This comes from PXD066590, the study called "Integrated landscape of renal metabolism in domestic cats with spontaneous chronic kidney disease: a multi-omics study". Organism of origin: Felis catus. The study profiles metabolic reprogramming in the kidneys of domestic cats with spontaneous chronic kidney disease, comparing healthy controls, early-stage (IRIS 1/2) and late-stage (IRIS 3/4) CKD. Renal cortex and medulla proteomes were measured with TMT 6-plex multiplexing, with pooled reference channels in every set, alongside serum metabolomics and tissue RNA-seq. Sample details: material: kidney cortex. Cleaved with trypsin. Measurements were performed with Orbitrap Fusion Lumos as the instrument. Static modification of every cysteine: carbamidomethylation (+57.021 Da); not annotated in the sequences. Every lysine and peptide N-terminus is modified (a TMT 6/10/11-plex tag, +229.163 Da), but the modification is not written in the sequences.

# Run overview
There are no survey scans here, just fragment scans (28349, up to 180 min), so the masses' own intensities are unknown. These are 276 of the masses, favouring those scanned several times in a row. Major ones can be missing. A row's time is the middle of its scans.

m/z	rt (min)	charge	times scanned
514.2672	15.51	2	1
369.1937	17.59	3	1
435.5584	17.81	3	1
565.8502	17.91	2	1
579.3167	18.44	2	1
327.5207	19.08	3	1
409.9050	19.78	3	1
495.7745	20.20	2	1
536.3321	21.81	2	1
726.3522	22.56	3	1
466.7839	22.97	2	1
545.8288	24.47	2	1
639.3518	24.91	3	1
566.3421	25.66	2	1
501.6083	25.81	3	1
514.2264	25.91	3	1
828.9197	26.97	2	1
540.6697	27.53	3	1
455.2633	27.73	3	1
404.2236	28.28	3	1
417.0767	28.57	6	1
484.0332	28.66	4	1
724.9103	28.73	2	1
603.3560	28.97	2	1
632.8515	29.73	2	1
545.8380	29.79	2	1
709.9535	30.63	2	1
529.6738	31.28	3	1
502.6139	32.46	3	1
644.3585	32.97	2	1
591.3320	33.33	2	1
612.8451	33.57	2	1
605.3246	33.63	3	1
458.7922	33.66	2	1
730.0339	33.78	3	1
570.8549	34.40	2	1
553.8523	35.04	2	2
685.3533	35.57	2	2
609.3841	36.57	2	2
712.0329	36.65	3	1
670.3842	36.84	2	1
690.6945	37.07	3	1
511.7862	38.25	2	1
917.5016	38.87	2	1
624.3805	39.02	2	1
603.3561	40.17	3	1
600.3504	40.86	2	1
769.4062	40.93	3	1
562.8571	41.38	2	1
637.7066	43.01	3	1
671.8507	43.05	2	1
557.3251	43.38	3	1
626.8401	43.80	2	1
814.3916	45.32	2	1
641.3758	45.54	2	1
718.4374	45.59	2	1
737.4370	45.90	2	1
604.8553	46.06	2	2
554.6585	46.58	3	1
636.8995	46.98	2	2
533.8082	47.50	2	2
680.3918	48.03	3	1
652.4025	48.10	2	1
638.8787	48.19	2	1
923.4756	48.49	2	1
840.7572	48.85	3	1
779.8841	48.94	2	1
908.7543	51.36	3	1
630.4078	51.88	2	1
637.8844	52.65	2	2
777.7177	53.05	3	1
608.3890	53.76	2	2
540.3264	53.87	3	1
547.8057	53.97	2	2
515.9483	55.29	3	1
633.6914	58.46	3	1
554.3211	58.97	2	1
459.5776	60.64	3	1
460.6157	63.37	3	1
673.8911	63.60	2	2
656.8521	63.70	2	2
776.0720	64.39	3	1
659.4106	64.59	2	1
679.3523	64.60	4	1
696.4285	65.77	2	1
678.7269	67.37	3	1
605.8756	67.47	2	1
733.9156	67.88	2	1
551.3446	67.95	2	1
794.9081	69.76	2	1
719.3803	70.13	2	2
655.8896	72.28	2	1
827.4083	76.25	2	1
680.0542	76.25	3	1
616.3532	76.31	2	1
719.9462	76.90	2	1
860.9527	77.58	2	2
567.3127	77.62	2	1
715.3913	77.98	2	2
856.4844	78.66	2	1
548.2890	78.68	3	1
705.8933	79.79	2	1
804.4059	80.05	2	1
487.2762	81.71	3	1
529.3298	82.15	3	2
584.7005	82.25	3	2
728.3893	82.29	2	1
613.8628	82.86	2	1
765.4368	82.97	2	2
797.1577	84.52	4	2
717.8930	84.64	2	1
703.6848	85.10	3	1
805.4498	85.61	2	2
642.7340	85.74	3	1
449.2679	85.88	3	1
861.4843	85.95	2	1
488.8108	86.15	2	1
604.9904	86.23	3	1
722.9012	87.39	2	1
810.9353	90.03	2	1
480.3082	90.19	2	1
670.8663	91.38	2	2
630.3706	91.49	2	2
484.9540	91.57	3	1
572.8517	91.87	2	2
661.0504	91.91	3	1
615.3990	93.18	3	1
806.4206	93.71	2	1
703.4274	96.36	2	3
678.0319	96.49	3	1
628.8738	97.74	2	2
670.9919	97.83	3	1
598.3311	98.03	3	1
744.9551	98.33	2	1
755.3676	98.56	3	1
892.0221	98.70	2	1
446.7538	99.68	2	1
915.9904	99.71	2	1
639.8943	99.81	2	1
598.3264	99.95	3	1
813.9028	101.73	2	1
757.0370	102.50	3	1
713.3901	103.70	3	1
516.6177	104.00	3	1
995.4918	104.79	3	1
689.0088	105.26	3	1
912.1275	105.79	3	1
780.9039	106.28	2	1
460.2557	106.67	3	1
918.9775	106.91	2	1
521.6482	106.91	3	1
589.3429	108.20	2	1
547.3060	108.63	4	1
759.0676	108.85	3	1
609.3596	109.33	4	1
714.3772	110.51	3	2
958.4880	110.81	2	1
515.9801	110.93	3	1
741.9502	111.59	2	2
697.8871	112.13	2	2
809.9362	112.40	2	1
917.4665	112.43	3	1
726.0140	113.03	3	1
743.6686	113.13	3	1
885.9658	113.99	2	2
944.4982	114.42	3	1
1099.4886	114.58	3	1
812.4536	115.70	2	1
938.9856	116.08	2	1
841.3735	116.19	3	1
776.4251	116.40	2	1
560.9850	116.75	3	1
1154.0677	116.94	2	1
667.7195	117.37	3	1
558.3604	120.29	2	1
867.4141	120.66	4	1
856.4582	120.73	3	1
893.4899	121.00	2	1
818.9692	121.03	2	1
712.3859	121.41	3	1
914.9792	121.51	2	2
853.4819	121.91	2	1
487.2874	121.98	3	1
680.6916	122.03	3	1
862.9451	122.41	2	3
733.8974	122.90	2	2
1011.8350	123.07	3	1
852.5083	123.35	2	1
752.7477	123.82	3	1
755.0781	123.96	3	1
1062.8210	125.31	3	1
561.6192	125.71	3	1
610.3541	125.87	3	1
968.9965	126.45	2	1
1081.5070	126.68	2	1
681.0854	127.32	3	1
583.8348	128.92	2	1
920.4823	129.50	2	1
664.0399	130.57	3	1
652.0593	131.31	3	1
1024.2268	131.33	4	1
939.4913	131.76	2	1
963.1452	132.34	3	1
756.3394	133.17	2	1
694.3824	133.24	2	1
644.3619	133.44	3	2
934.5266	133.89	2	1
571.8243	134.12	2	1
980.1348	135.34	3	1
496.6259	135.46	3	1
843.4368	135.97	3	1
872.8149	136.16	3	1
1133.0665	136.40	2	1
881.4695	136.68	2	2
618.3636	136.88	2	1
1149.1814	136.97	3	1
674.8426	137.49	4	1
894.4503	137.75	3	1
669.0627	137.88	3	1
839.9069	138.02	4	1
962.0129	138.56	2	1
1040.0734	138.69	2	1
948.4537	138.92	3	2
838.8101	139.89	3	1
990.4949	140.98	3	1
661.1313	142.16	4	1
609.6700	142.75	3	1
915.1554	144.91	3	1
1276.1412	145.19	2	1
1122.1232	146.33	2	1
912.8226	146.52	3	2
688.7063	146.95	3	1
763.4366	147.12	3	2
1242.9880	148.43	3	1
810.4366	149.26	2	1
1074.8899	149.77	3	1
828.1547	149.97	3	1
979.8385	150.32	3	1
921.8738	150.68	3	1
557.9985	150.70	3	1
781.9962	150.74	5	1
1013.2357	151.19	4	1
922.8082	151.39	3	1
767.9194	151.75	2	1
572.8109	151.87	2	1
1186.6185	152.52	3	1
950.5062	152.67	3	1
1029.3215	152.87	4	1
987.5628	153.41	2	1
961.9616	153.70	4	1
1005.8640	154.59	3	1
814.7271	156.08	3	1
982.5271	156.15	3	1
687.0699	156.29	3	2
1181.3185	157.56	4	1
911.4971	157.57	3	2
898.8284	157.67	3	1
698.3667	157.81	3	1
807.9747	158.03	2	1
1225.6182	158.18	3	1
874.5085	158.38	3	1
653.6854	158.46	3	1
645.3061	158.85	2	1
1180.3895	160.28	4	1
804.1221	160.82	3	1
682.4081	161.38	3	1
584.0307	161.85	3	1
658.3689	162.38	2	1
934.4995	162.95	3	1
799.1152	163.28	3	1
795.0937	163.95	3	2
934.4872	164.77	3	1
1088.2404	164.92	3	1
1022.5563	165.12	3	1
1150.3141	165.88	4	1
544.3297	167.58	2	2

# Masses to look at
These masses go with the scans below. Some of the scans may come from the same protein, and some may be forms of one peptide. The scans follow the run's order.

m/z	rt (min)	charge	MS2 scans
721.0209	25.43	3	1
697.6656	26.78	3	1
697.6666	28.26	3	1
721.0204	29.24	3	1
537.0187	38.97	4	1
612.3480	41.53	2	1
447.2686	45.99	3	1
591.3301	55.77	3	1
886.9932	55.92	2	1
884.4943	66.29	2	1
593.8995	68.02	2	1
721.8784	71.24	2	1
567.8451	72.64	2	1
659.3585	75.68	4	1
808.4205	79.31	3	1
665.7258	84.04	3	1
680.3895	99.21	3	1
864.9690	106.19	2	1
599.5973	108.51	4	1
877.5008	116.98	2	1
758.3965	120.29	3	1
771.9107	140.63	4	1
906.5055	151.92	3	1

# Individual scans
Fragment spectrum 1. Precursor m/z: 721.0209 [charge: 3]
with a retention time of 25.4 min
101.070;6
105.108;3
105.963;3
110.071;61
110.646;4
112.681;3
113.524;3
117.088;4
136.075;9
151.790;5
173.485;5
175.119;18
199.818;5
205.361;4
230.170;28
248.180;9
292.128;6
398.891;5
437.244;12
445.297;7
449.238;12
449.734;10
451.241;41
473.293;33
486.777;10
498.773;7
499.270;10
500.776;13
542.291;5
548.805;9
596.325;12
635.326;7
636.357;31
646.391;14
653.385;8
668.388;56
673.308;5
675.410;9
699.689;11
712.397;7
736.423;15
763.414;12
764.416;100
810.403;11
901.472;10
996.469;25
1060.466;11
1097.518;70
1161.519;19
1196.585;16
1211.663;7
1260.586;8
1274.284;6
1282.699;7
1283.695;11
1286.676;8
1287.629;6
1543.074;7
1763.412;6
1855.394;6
Peaks accounted for: imm(Q) at 101.070 | imm(H) at 110.071 | imm(Y) at 136.075 | y1 at 175.119 | tag ion at 230.170 | internal-YQ at 292.128 | a3 at 445.297 | b6++ at 451.241 | b3 at 473.293 | b7++ at 500.776 | b8-H2O++ at 542.291 | y6 at 596.325 | b10-H2O++ at 635.326 | b4 at 636.357 | parent-CH4SO+++ at 699.689 | a5 at 736.423 | b5 at 764.416 | y8-CH4SO at 810.403 | b6 at 901.472 | y10-CH4SO at 996.469 | y10 at 1060.466 | y11-CH4SO at 1097.518 | y11 at 1161.519 | y12-CH4SO at 1196.585 | y12 at 1260.586
Peptide call: SGVYQHVTGEM(+15.99)MGGHAVR (low, 50%) or SGVYQHVTGEMM(+15.99)GGHAVR (low, 45%)
These differ only in where the modification sits.
From: Cathepsin B (CTSB, A0ABI7WT34)

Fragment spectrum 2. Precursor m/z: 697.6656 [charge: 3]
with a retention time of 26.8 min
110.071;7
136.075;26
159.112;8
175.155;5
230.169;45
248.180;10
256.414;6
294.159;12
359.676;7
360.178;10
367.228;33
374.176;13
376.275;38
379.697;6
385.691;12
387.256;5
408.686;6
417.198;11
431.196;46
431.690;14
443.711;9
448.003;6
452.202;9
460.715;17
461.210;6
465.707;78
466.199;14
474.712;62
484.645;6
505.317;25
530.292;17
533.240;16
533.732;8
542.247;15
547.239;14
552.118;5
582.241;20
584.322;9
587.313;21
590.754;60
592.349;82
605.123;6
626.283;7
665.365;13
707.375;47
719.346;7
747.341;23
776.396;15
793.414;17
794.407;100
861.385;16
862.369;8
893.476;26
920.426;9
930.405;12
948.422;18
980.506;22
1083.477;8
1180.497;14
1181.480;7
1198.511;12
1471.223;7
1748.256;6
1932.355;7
Peaks accounted for: imm(H) at 110.071 | imm(Y) at 136.075 | tag ion at 230.169 | b3++ at 294.159 | b1 at 367.228 | b4++ at 374.176 | y1 at 376.275 | b5++ at 431.196 | b6-H2O++ at 465.707 | b6-NH3++ at 466.199 | b6++ at 474.712 | y2 at 505.317 | b2 at 530.292 | b7-H2O++ at 547.239 | b3 at 587.313 | b8-H2O++ at 590.754 | y3 at 592.349 | y4 at 707.375 | a4 at 719.346 | b4 at 747.341 | y5-H2O at 776.396 | y5 at 794.407 | b5 at 861.385 | y6 at 893.476 | a6 at 920.426 | b6-H2O at 930.405 | b6 at 948.422 | y7 at 980.506 | b8-H2O at 1180.497 | b8-NH3 at 1181.480 | b8 at 1198.511
Peptide call: HYGCNSYSVSN(+0.98)SEK (very high, 99%)
From: Cathepsin B (CTSB, A0ABI7WT34)

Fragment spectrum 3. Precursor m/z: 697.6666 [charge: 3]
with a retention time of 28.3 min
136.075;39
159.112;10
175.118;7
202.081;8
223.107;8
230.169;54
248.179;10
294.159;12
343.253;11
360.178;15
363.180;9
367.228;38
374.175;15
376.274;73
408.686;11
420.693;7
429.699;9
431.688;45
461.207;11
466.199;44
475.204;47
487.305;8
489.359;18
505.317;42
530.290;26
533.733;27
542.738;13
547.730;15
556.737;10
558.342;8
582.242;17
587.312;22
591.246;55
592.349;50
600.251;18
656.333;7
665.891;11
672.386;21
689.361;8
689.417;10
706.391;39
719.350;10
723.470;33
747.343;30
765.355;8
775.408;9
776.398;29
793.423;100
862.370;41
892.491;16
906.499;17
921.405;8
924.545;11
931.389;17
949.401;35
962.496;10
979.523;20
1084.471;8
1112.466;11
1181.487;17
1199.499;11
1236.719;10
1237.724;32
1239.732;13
Same precursor as scan 2. A modification may sit on another residue here, which would move the fragments between the two sites. Shared peaks include scan 2's b2, b3, b3++, b4, b4++, y1, y2 and y3.
Peaks accounted for: imm(Y) at 136.075 | internal-SN at 202.081 | tag ion at 230.169 | b3++ at 294.159 | b1 at 367.228 | b4++ at 374.175 | y1 at 376.274 | b5++ at 431.688 | b6-H2O++ at 466.199 | b6++ at 475.204 | y2-H2O at 487.305 | y2 at 505.317 | b2 at 530.290 | b7-H2O++ at 547.730 | b7++ at 556.737 | b3 at 587.312 | b8-H2O++ at 591.246 | y3 at 592.349 | b8++ at 600.251 | y4-NH3 at 689.361 | y4 at 706.391 | a4 at 719.350 | b4 at 747.343 | y5-H2O at 775.408 | y5-NH3 at 776.398 | y5 at 793.423 | b5 at 862.370 | y6 at 892.491 | a6 at 921.405 | b6-H2O at 931.389 | b6 at 949.401 | y7-NH3 at 962.496 | y7 at 979.523 | a7 at 1084.471 | b7 at 1112.466 | b8-H2O at 1181.487 | b8 at 1199.499
Peptide call: HYGCN(+0.98)SYSVSNSEK (very high, 99%)
From: Cathepsin B (CTSB, A0ABI7WT34)

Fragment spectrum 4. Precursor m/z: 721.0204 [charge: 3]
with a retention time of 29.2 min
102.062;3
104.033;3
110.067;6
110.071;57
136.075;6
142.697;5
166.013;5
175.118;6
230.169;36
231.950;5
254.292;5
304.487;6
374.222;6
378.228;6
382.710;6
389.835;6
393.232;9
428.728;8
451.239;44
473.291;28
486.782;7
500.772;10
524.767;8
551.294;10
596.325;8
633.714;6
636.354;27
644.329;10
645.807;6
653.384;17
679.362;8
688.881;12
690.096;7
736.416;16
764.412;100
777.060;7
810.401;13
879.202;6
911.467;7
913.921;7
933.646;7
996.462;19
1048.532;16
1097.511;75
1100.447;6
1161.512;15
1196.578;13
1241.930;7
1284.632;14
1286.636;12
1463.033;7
Peaks accounted for: imm(H) at 110.071 | imm(Y) at 136.075 | y1 at 175.118 | tag ion at 230.169 | b2 at 374.222 | b6++ at 451.239 | b3 at 473.291 | b7++ at 500.772 | b8++ at 551.294 | y6 at 596.325 | b4 at 636.354 | b10++ at 644.329 | a5 at 736.416 | b5 at 764.412 | y8-CH4SO at 810.401 | y17-H2O++ at 913.921 | y10-CH4SO at 996.462 | y11-CH4SO at 1097.511 | y11 at 1161.512 | y12-CH4SO at 1196.578
Peptide call: SGVYQHVTGEM(+15.99)MGGHAVR (low, 50%) or SGVYQHVTGEMM(+15.99)GGHAVR (low, 50%)
These differ only in where the modification sits.
From: Cathepsin B (CTSB, A0ABI7WT34)

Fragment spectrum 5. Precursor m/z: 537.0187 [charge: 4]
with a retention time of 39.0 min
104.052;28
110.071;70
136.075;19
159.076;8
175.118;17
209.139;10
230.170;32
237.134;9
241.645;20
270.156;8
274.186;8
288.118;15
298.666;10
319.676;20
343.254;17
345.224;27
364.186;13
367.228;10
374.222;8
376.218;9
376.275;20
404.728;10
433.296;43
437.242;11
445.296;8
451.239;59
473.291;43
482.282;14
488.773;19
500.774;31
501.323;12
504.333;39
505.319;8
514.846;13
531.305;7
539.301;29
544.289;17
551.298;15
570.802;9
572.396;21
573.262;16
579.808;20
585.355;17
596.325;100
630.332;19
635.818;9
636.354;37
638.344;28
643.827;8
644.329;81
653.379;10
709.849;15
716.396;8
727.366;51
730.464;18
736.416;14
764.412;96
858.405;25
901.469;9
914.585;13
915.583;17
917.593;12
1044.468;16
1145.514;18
Peaks accounted for: imm(M) at 104.052 | imm(H) at 110.071 | imm(Y) at 136.075 | internal-TG at 159.076 | y1 at 175.118 | internal-HV-CO at 209.139 | tag ion at 230.170 | internal-HV at 237.134 | y4++ at 241.645 | y5++ at 270.156 | y2 at 274.186 | internal-TGE at 288.118 | y6++ at 298.666 | y3 at 345.224 | y7++ at 364.186 | b2 at 374.222 | a3 at 445.296 | b6++ at 451.239 | b3 at 473.291 | y4 at 482.282 | b7++ at 500.774 | y5 at 539.301 | b8++ at 551.298 | b9-H2O++ at 570.802 | y11++ at 573.262 | b9++ at 579.808 | y6 at 596.325 | b10-NH3++ at 635.818 | b4 at 636.354 | b10++ at 644.329 | b11++ at 709.849 | y7 at 727.366 | a5 at 736.416 | b5 at 764.412 | y8 at 858.405 | b6 at 901.469 | y10 at 1044.468 | y11 at 1145.514
Peptide call: SGVYQHVTGEMMGGHAVR (very high, 99%)
From: Cathepsin B (CTSB, A0ABI7WT34)

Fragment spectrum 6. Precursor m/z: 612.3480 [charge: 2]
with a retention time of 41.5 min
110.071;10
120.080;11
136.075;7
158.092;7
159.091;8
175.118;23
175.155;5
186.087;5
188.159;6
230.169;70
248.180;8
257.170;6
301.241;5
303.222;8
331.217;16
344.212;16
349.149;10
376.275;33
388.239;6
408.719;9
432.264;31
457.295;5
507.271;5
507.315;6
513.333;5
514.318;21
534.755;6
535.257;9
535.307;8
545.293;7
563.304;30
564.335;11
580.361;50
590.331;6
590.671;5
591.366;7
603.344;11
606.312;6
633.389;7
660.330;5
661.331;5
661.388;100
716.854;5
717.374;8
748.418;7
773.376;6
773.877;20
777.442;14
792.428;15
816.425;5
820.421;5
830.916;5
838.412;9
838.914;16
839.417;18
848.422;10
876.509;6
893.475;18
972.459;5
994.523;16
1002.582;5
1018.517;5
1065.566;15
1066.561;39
Peaks accounted for: tag ion at 230.169 | a1 at 303.222 | b1 at 331.217 | y1 at 376.275 | b2 at 432.264 | y2 at 507.315 | a3 at 535.307 | b3-H2O at 545.293 | b3 at 563.304 | y3 at 564.335 | parent-H2O++ at 603.344 | y4 at 661.388 | b5 at 717.374 | y5 at 792.428 | a6 at 820.421 | b6 at 848.422 | y6 at 893.475
Peptide call: TTMPGMK (very high, 99%)
From: t-SNARE coiled-coil homology domain-containing protein (A0ABI7WK06)
Probably mixed in: NLGFSPGDREENIR, charge 3, m/z 611.65; its peaks: y1 at 175.118 | b2 at 457.295 | b3 at 514.318 | y5 at 660.330 | b5 at 748.418 | y6 at 816.425

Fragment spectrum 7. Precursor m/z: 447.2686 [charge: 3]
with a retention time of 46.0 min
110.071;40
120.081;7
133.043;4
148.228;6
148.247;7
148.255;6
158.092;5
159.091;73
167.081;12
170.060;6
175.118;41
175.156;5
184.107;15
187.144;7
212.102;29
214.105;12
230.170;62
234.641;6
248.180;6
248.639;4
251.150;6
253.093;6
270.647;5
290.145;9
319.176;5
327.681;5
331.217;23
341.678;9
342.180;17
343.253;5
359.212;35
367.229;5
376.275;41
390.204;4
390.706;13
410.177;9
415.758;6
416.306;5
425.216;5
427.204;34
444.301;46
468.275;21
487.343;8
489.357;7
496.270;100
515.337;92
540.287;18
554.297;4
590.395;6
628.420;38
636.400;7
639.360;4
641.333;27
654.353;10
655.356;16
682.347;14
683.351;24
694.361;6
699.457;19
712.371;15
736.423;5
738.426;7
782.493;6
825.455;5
Peaks accounted for: imm(H) at 110.071 | y1-NH3 at 158.092 | y1 at 175.118 | y3++ at 214.105 | tag ion at 230.170 | internal-LH at 251.150 | internal-HD at 253.093 | y4++ at 270.647 | y2 at 290.145 | b1 at 331.217 | y3-NH3 at 410.177 | a2 at 416.306 | y3 at 427.204 | b2 at 444.301 | a3 at 487.343 | b3 at 515.337 | y4 at 540.287 | b4 at 628.420 | y5 at 641.333 | y6-H2O at 694.361 | b5 at 699.457 | y6 at 712.371 | b6-H2O at 782.493 | y7 at 825.455
Peptide call: TLALATLHDR (very high, 99%)
From: phosphoribosylformylglycinamidine synthase (PFAS, A0ABI8AJN8)

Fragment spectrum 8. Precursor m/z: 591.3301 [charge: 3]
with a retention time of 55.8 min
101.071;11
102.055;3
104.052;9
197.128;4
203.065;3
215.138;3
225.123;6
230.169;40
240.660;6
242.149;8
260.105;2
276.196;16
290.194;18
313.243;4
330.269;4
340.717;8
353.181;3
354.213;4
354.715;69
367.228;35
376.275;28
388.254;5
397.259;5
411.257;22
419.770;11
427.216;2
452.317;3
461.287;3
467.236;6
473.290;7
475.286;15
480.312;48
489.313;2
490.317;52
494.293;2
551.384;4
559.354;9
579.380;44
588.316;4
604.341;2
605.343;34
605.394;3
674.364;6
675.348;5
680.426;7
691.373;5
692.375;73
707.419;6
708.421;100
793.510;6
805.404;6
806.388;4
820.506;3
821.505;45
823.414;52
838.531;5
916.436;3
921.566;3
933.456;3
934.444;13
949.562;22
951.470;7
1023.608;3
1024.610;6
Peaks accounted for: imm(Q) at 101.071 | imm(E) at 102.055 | imm(M) at 104.052 | internal-SD at 203.065 | tag ion at 230.169 | b2++ at 240.660 | internal-LQ at 242.149 | internal-QM at 260.105 | b3++ at 290.194 | b4++ at 354.715 | b1 at 367.228 | y1 at 376.275 | b5++ at 411.257 | a2 at 452.317 | y6-H2O++ at 467.236 | y2-NH3 at 473.290 | b6++ at 475.286 | b2 at 480.312 | y2 at 490.317 | a3 at 551.384 | b3 at 579.380 | y3-NH3 at 588.316 | y3 at 605.343 | y4-H2O at 674.364 | y4-NH3 at 675.348 | a4 at 680.426 | y4 at 692.375 | b4 at 708.421 | a5 at 793.510 | y5-H2O at 805.404 | y5-NH3 at 806.388 | b5 at 821.505 | y5 at 823.414 | a6 at 921.566 | y6-H2O at 933.456 | y6-NH3 at 934.444 | b6 at 949.562 | y6 at 951.470
Peptide call: HLVELQMSDNK (very high, 99%)
From: Ribonuclease inhibitor (RNH1, A0ABI7W5Q9)

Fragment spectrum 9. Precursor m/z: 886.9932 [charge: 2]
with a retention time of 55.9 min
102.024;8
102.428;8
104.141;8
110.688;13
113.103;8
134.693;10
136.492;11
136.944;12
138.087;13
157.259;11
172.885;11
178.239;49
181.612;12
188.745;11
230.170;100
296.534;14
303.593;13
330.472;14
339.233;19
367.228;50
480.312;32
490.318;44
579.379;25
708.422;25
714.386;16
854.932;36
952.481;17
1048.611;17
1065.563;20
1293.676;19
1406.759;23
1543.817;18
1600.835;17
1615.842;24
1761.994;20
Peaks accounted for: tag ion at 230.170 | a1 at 339.233 | b1 at 367.228 | b2 at 480.312 | y2 at 490.318 | b3 at 579.379 | b4 at 708.422
Peptide call: HLVELQMSDNK at M+1 (very high, 99%)
From: Ribonuclease inhibitor (RNH1, A0ABI7W5Q9)

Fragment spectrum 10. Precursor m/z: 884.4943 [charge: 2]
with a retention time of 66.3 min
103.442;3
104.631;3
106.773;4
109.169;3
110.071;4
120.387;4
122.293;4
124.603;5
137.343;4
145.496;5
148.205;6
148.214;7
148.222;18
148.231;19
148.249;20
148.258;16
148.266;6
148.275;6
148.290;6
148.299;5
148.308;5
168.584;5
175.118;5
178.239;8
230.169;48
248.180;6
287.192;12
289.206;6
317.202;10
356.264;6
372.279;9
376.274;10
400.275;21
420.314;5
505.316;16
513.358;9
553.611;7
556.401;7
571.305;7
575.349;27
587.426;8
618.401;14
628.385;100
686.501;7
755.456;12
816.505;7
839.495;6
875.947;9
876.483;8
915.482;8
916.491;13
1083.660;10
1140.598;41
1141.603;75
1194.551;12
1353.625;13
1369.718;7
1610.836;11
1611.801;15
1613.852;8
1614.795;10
Peaks accounted for: imm(H) at 110.071 | tag ion at 230.169 | b1 at 287.192 | a2 at 372.279 | y1 at 376.274 | b2 at 400.275 | y2 at 505.316 | b3 at 513.358 | y3 at 618.401 | b4 at 628.385 | y4 at 755.456 | y5 at 915.482 | y7 at 1140.598
Peptide call: GLLDPQCHLEK (very high, 99%)
From: Ribonuclease inhibitor (RNH1, A0ABI7W5Q9)

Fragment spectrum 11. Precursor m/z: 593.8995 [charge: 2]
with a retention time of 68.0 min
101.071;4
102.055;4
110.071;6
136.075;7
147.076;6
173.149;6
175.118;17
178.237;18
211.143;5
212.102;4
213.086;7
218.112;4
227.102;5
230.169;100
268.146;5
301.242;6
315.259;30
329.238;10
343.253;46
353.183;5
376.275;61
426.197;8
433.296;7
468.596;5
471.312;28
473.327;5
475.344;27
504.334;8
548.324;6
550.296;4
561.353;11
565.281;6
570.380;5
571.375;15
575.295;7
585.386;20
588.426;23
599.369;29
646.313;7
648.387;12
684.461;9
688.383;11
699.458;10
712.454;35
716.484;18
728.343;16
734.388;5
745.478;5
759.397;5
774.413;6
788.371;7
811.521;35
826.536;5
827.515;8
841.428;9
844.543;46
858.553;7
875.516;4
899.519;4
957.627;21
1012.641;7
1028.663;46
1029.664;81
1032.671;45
Peaks accounted for: no ion series assigned
Peptide call: not identified

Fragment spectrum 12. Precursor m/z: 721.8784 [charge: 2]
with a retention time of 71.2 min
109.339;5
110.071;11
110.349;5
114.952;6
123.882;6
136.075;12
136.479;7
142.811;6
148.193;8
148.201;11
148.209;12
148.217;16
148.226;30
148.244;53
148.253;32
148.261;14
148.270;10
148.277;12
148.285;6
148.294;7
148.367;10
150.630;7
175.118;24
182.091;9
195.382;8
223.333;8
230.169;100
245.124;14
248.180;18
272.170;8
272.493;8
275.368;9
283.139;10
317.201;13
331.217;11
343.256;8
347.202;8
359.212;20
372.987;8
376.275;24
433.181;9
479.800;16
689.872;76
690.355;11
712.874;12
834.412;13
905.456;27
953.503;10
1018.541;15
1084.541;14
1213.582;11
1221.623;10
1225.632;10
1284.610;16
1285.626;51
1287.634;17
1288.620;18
Peaks accounted for: imm(Y) at 136.075 | y1 at 175.118 | tag ion at 230.169 | y2-NH3 at 245.124 | a1 at 331.217 | b1 at 359.212 | parent-H2O++ at 712.874 | b6 at 834.412 | b7 at 905.456 | y9 at 953.503 | b8 at 1018.541 | y10 at 1084.541
Peptide call: EMGSSIALYSR (very high, 99%)
From: Histidine kinase/HSP90-like ATPase domain-containing protein (TRAP1, A0ABI7WSF0)

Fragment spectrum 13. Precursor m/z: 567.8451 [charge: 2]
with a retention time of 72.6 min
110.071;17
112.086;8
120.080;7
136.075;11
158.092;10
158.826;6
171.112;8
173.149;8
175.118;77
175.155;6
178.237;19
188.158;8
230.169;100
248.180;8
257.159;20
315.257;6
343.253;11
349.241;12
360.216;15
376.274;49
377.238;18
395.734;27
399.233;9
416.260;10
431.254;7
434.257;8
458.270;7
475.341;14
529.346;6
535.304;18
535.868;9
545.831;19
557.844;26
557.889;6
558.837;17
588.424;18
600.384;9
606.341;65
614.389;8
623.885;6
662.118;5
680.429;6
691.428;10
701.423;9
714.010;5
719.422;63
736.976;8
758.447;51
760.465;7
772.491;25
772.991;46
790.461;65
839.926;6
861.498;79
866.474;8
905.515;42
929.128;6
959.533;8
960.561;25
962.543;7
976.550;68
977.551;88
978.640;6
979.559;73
Peaks accounted for: imm(R-NH3) at 112.086 | imm(F) at 120.080 | y1-NH3 at 158.092 | internal-AV at 171.112 | y1 at 175.118 | tag ion at 230.169 | y2-NH3 at 257.159 | a1 at 349.241 | b1 at 377.238 | y4-NH3 at 399.233 | y4 at 416.260 | b2 at 434.257 | y5 at 529.346 | b3 at 535.304 | parent-H2O++ at 558.837 | y6 at 600.384 | b4 at 606.341 | a5 at 691.428 | y7 at 701.423 | b5 at 719.422 | y8 at 758.447 | b6 at 790.461 | b7 at 861.498 | b8 at 960.561
Peptide call: FGTAIAAVR (very high, 99%)
From: VWFA domain-containing protein (ITGA1, A0ABI7XSL0)

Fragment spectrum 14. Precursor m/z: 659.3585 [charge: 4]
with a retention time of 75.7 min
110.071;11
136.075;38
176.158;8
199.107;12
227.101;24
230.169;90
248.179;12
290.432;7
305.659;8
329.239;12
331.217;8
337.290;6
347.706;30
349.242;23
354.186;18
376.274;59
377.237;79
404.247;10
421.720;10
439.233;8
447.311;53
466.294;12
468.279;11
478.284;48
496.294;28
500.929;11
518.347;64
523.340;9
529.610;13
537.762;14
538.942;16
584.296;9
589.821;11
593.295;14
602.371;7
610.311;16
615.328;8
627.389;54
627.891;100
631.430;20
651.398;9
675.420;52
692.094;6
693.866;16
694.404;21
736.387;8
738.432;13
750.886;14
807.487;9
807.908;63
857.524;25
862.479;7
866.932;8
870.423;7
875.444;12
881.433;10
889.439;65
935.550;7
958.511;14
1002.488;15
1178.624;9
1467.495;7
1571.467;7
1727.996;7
Peaks accounted for: imm(H) at 110.071 | imm(Y) at 136.075 | internal-PE-CO at 199.107 | internal-PE at 227.101 | tag ion at 230.169 | b1 at 329.239 | b4++ at 347.706 | y1 at 376.274 | b5++ at 404.247 | b10+++ at 439.233 | y2 at 447.311 | b2 at 466.294 | b6++ at 468.279 | b12+++ at 500.929 | y3 at 518.347 | b13+++ at 538.942 | b9++ at 589.821 | b14+++ at 593.295 | y4 at 631.430 | b11++ at 693.866 | b4 at 694.404 | b12++ at 750.886 | b5 at 807.487 | b13++ at 807.908 | y6 at 857.524 | b14++ at 889.439 | b6 at 935.550 | b16++ at 1002.488 | b9 at 1178.624
Peptide call: VHLDIQGGEHANNYPEIAAK (very high, 99%)
From: GOLD domain-containing protein (TMED4, A0ABI7XRY0)

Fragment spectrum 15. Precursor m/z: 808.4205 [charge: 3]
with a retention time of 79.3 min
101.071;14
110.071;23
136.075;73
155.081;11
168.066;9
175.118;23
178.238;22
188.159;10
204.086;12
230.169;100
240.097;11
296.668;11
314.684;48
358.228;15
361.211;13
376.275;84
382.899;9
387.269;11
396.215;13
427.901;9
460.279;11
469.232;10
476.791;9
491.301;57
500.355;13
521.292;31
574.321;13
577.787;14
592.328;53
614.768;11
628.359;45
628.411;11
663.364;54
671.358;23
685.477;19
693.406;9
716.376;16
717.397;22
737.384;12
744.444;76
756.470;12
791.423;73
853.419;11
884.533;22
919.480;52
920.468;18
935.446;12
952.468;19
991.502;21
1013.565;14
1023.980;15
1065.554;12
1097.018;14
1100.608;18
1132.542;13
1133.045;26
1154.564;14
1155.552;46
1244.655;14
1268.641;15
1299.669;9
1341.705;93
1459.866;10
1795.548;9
Peaks accounted for: imm(Q) at 101.071 | imm(Y) at 136.075 | y1 at 175.118 | tag ion at 230.169 | b1 at 358.228 | y3 at 387.269 | y4 at 500.355 | b2 at 521.292 | b3-H2O at 574.321 | b3 at 592.328 | y5 at 628.411 | b4 at 663.364 | y12++ at 671.358 | y6 at 756.470 | b5 at 791.423 | y7 at 884.533 | b6 at 919.480 | y8 at 1013.565 | y9 at 1100.608 | y11 at 1244.655 | y12 at 1341.705
Peptide call: QYAAQQYPGSSEQQQLLVR (very high, 99%)
From: Acyl-CoA binding domain containing 3 (ACBD3, A0ABI7WT68)

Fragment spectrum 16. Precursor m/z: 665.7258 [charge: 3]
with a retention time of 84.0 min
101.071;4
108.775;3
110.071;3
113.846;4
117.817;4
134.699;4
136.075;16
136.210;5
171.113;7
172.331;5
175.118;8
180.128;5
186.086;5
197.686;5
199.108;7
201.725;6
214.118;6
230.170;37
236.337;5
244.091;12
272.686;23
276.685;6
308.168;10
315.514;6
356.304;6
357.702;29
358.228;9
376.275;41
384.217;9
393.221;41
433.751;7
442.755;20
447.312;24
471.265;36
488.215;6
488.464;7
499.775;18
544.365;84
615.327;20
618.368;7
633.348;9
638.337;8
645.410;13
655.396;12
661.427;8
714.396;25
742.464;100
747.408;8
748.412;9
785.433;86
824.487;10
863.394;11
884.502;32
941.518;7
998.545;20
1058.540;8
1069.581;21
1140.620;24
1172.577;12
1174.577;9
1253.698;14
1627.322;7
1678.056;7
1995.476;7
Peaks accounted for: imm(Q) at 101.071 | internal-VA at 171.113 | y1-NH3++ at 180.128 | internal-GGA at 186.086 | internal-PT at 199.108 | internal-VGG at 214.118 | tag ion at 230.170 | y3++ at 272.686 | b1 at 358.228 | y1 at 376.275 | y2 at 447.312 | y3 at 544.365 | b3 at 615.327 | y4 at 645.410 | b4 at 714.396 | y5 at 742.464 | b5 at 785.433 | b6 at 884.502 | b7 at 941.518 | b8 at 998.545 | b9 at 1069.581 | b10 at 1140.620 | b11 at 1253.698
Peptide call: QQEVAVGGAALPTPAK (very high, 99%)
From: Acyl-CoA binding domain containing 3 (ACBD3, A0ABI7WT68)

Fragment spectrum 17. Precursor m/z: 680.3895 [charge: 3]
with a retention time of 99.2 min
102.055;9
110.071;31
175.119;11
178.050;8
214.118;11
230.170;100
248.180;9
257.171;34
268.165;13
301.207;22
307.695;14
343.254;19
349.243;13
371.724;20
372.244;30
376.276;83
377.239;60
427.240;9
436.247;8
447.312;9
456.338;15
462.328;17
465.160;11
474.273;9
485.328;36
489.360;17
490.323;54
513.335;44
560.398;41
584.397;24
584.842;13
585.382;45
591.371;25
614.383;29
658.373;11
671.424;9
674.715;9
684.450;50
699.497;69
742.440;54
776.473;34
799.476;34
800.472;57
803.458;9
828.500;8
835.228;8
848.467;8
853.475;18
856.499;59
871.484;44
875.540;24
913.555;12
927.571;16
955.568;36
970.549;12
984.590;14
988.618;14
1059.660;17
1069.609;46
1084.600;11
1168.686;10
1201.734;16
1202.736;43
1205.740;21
Peaks accounted for: imm(E) at 102.055 | imm(H) at 110.071 | internal-VN at 214.118 | tag ion at 230.170 | y2++ at 257.171 | y3++ at 307.695 | b1 at 343.254 | y5++ at 371.724 | y1 at 376.276 | y6-H2O++ at 427.240 | y6++ at 436.247 | b2 at 456.338 | y2 at 513.335 | b3 at 585.382 | y3 at 614.383 | parent-NH3+++ at 674.715 | b4 at 684.450 | y5 at 742.440 | b5 at 799.476 | a6 at 828.500 | y6-H2O at 853.475 | b6 at 856.499 | y6 at 871.484 | a7 at 927.571 | b7 at 955.568 | y7 at 970.549 | b8 at 1069.609 | y8 at 1084.600 | b9 at 1168.686
Peptide call: ILEVN(+0.98)GVNVEGATHK (very high, 99%)
From: Sorting nexin 27 (SNX27, A0ABI7ZBL3)

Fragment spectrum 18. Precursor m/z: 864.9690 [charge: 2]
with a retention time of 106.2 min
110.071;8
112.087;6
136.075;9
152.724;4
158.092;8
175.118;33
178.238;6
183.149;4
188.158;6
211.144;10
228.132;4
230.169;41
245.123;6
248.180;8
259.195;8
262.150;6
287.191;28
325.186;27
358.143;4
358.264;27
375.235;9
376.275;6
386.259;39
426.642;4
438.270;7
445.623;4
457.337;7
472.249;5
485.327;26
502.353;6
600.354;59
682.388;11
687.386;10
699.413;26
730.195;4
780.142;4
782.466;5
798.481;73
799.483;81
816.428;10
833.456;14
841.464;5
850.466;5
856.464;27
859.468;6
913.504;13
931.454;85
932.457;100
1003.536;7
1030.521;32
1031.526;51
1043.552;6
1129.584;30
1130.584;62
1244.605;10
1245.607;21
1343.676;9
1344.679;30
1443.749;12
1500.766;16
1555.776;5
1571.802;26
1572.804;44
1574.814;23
Peaks accounted for: imm(R-NH3) at 112.087 | y1-NH3 at 158.092 | y1 at 175.118 | internal-PL-CO at 183.149 | internal-PL at 211.144 | internal-LN at 228.132 | tag ion at 230.169 | y2-NH3 at 245.123 | a1 at 259.195 | y2 at 262.150 | b1 at 287.191 | internal-PLN at 325.186 | a2 at 358.264 | y3 at 375.235 | b2 at 386.259 | internal-PLNL at 438.270 | a3 at 457.337 | y4-NH3 at 472.249 | b3 at 485.327 | b4 at 600.354 | y6-NH3 at 682.388 | b5 at 687.386 | y6 at 699.413 | y7 at 798.481 | b6 at 816.428 | y8 at 913.504 | b7 at 931.454 | b7 iso1 at 932.457 | b8 at 1030.521 | y10 at 1129.584 | y11 at 1244.605 | y12 at 1343.676
Peptide call: GVVDSEDVPLNLSR (very high, 99%)
From: Histidine kinase/HSP90-like ATPase domain-containing protein (TRAP1, A0ABI7WSF0)

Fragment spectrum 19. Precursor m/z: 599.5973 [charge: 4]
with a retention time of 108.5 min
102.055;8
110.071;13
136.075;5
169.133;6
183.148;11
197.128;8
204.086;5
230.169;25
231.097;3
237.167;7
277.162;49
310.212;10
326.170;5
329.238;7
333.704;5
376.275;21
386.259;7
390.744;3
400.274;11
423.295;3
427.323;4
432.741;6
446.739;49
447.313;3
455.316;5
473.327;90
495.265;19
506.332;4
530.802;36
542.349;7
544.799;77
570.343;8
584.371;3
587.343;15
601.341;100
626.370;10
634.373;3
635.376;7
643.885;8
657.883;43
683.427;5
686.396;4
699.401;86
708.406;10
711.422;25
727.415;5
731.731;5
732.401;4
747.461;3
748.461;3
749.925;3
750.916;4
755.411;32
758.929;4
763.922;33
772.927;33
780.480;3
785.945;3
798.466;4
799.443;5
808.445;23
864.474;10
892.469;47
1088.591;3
Peaks accounted for: no ion series assigned
Peptide call: not identified

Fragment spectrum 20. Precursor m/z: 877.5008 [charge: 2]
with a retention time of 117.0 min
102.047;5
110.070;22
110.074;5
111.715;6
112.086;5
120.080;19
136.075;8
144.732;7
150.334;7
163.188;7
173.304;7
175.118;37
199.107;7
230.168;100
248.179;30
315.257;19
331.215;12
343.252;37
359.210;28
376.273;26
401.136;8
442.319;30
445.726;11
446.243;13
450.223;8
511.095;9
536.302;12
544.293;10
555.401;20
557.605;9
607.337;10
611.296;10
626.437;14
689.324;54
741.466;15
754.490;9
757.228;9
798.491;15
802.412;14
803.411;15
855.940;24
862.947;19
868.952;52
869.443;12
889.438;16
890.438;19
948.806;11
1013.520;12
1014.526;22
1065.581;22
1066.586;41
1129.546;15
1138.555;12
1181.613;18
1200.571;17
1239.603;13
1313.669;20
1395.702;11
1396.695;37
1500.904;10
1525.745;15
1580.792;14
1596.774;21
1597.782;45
Peaks accounted for: imm(Y) at 136.075 | tag ion at 230.168 | a1 at 315.257 | b1 at 343.252 | y1 at 376.273 | b2 at 442.319 | y2 at 536.302 | b3 at 555.401 | y3 at 607.337 | b4 at 626.437 | b5 at 741.466 | b6 at 798.491 | y7 at 1013.520
Peptide call: LVLADGVSYACK (very high, 99%)
From: t-SNARE coiled-coil homology domain-containing protein (A0ABI7WK06)
Probably mixed in: ESQDISFTTLVER, charge 2, m/z 877.46; its peaks: y1 at 175.118 | b2 at 446.243 | b4 at 689.324 | b5 at 802.412 | b6 at 889.438 | y9 at 1065.581 | y12 at 1395.702

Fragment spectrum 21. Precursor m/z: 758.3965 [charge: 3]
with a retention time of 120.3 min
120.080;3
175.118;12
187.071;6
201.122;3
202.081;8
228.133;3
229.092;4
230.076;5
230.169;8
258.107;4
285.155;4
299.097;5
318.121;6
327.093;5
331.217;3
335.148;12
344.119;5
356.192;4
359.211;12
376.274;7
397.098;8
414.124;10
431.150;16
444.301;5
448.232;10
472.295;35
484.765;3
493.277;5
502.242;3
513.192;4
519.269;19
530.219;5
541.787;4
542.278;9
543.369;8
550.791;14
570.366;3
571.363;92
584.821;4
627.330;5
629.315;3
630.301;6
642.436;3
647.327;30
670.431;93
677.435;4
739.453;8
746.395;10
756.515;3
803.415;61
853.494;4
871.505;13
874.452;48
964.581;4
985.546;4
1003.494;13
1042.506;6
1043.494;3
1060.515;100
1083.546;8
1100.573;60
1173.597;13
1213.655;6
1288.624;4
Peaks accounted for: y1 at 175.118 | internal-GE at 187.071 | internal-SN at 202.081 | internal-VQ at 228.133 | internal-NN at 229.092 | internal-ND at 230.076 | tag ion at 230.169 | internal-GEA at 258.107 | internal-GVQ at 285.155 | y2-NH3 at 318.121 | a1 at 331.217 | y2 at 335.148 | internal-NND at 344.119 | internal-AGVQ at 356.192 | b1 at 359.211 | internal-SNND at 431.150 | a2 at 444.301 | y3 at 448.232 | b2 at 472.295 | y4-NH3 at 502.242 | y4 at 519.269 | a3 at 543.369 | b3 at 571.363 | y5-NH3 at 630.301 | a4 at 642.436 | y5 at 647.327 | b4 at 670.431 | b5-H2O at 739.453 | y6 at 746.395 | y7 at 803.415 | b6-H2O at 853.494 | b6 at 871.505 | y8 at 874.452 | b7 at 985.546 | y9 at 1003.494 | y10-H2O at 1042.506 | y10-NH3 at 1043.494 | y10 at 1060.515 | b8-NH3 at 1083.546 | b8 at 1100.573 | y11 at 1173.597 | b9 at 1213.655 | y12 at 1288.624
Peptide call: ELVVSNNDIGEAGVQALCR (very high, 99%)
From: Ribonuclease inhibitor (RNH1, A0ABI7W5Q9)

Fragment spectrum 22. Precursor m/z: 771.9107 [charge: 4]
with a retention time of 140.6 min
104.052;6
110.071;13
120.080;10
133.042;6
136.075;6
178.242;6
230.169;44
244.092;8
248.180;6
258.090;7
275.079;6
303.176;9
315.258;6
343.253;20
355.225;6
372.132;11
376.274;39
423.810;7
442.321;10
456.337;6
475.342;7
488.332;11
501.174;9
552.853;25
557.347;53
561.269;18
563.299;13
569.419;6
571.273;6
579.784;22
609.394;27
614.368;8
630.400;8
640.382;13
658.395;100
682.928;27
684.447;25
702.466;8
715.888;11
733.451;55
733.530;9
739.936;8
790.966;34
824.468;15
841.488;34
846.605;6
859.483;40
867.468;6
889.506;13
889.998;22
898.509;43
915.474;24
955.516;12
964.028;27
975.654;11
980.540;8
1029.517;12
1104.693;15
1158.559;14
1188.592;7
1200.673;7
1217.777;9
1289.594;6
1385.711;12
Peaks accounted for: imm(M) at 104.052 | imm(F) at 120.080 | imm(C(cam)) at 133.042 | tag ion at 230.169 | internal-NE at 244.092 | internal-PC at 258.090 | internal-CN at 275.079 | a1 at 315.258 | b1 at 343.253 | internal-PCN at 372.132 | y1 at 376.274 | y3++ at 423.810 | b2 at 442.321 | y4++ at 488.332 | internal-PCNE at 501.174 | y5++ at 552.853 | b3 at 557.347 | y6++ at 609.394 | a4 at 630.400 | b4-H2O at 640.382 | b4 at 658.395 | y7++ at 682.928 | y8++ at 733.451 | y2 at 733.530 | y9++ at 790.966 | y10++ at 841.488 | y3 at 846.605 | y11-H2O++ at 889.506 | y11-NH3++ at 889.998 | y11++ at 898.509 | b6 at 915.474 | y12-NH3++ at 955.516 | y12++ at 964.028 | y4 at 975.654 | b7 at 1029.517 | y5 at 1104.693 | b8 at 1158.559 | y6 at 1217.777 | b9 at 1289.594
Peptide call: IVDTPCNEMNTDTFLEEIKK (very high, 99%)
From: t-SNARE coiled-coil homology domain-containing protein (A0ABI7WK06)

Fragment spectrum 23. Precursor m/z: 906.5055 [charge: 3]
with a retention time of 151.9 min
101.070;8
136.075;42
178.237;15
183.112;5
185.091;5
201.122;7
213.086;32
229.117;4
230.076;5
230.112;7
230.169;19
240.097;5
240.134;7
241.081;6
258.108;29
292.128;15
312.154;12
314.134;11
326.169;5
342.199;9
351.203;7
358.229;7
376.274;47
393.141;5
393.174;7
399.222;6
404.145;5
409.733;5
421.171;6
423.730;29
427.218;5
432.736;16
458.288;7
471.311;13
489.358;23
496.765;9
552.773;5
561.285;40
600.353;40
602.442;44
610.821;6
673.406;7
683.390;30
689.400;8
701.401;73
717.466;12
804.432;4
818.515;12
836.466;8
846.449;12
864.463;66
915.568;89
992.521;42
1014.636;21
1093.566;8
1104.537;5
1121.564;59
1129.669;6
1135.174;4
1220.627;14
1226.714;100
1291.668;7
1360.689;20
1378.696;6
Peaks accounted for: imm(Q) at 101.070 | imm(Y) at 136.075 | internal-SL-H2O at 183.112 | internal-PD-CO at 185.091 | internal-SL at 201.122 | internal-PD at 213.086 | internal-EV at 229.117 | internal-QE-CO at 230.112 | tag ion at 230.169 | internal-QE-H2O at 240.097 | internal-QE at 258.108 | internal-YQ at 292.128 | internal-PDV at 312.154 | internal-PTD at 314.134 | internal-LPD at 326.169 | internal-DLL at 342.199 | b2 at 358.229 | y1 at 376.274 | internal-TYQ at 393.174 | internal-YQE at 421.171 | internal-PTDL at 427.218 | y6++ at 458.288 | b3 at 471.311 | y2 at 489.358 | b4 at 600.353 | y3 at 602.442 | a5 at 673.406 | b5-H2O at 683.390 | b5 at 701.401 | y4 at 717.466 | y5 at 818.515 | a6 at 836.466 | b6-H2O at 846.449 | b6 at 864.463 | y6 at 915.568 | b7 at 992.521 | y7 at 1014.636 | a8 at 1093.566 | b8-NH3 at 1104.537 | b8 at 1121.564 | y8 at 1129.669 | b9 at 1220.627 | y9 at 1226.714 | b10 at 1291.668 | b11-H2O at 1360.689 | b11 at 1378.696
Peptide call: GAIETYQEVASLPDVPTDLLK (very high, 99%)
From: Aspartate beta-hydroxylase (ASPH, A0ABI7WJA8)

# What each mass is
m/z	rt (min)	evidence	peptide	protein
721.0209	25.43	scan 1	SGVYQHVTGEM(+15.99)MGGHAVR (site uncertain)	CTSB
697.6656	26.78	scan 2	HYGCNSYSVSN(+0.98)SEK	CTSB
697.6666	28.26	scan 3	HYGCN(+0.98)SYSVSNSEK	CTSB
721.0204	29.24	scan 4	SGVYQHVTGEM(+15.99)MGGHAVR (site uncertain)	CTSB
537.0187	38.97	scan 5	SGVYQHVTGEMMGGHAVR	CTSB
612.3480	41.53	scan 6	TTMPGMK	t-SNARE coiled-coil homology domain-containing protein (A0ABI7WK06)
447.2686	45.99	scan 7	TLALATLHDR	PFAS
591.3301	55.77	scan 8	HLVELQMSDNK	RNH1
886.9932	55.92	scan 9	HLVELQMSDNK at M+1	RNH1
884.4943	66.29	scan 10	GLLDPQCHLEK	RNH1
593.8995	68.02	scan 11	no label	-
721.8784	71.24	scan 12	EMGSSIALYSR	TRAP1
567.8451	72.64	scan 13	FGTAIAAVR	ITGA1
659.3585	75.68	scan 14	VHLDIQGGEHANNYPEIAAK	TMED4
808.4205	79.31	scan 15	QYAAQQYPGSSEQQQLLVR	ACBD3
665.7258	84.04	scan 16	QQEVAVGGAALPTPAK	ACBD3
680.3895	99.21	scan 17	ILEVN(+0.98)GVNVEGATHK	SNX27
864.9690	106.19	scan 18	GVVDSEDVPLNLSR	TRAP1
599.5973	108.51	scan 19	no label	-
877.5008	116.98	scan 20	LVLADGVSYACK	t-SNARE coiled-coil homology domain-containing protein (A0ABI7WK06)
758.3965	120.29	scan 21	ELVVSNNDIGEAGVQALCR	RNH1
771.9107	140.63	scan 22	IVDTPCNEMNTDTFLEEIKK	t-SNARE coiled-coil homology domain-containing protein (A0ABI7WK06)
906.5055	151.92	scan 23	GAIETYQEVASLPDVPTDLLK	ASPH

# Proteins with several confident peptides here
- Scans 1, 2, 3, 4 and 5: 2 peptides of Cathepsin B (CTSB, A0ABI7WT34). These scans cover residues 224-237 and 264-281 of its 339 residues.
- Scans 6, 20 and 22: 3 peptides of t-SNARE coiled-coil homology domain-containing protein (A0ABI7WK06). These scans cover residues 433-452, 524-530 and 596-607 of its 776 residues.
- Scans 8, 9, 10 and 21: 3 peptides of Ribonuclease inhibitor (RNH1, A0ABI7W5Q9). These scans cover residues 174-184, 212-230 and 380-390 of its 499 residues.
- Scans 12 and 18: 2 peptides of Histidine kinase/HSP90-like ATPase domain-containing protein (TRAP1, A0ABI7WSF0). These scans cover residues 372-382 and 403-416 of its 718 residues.
- Scans 15 and 16: 2 peptides of Acyl-CoA binding domain containing 3 (ACBD3, A0ABI7WT68). These scans cover residues 260-278 and 307-322 of its 528 residues.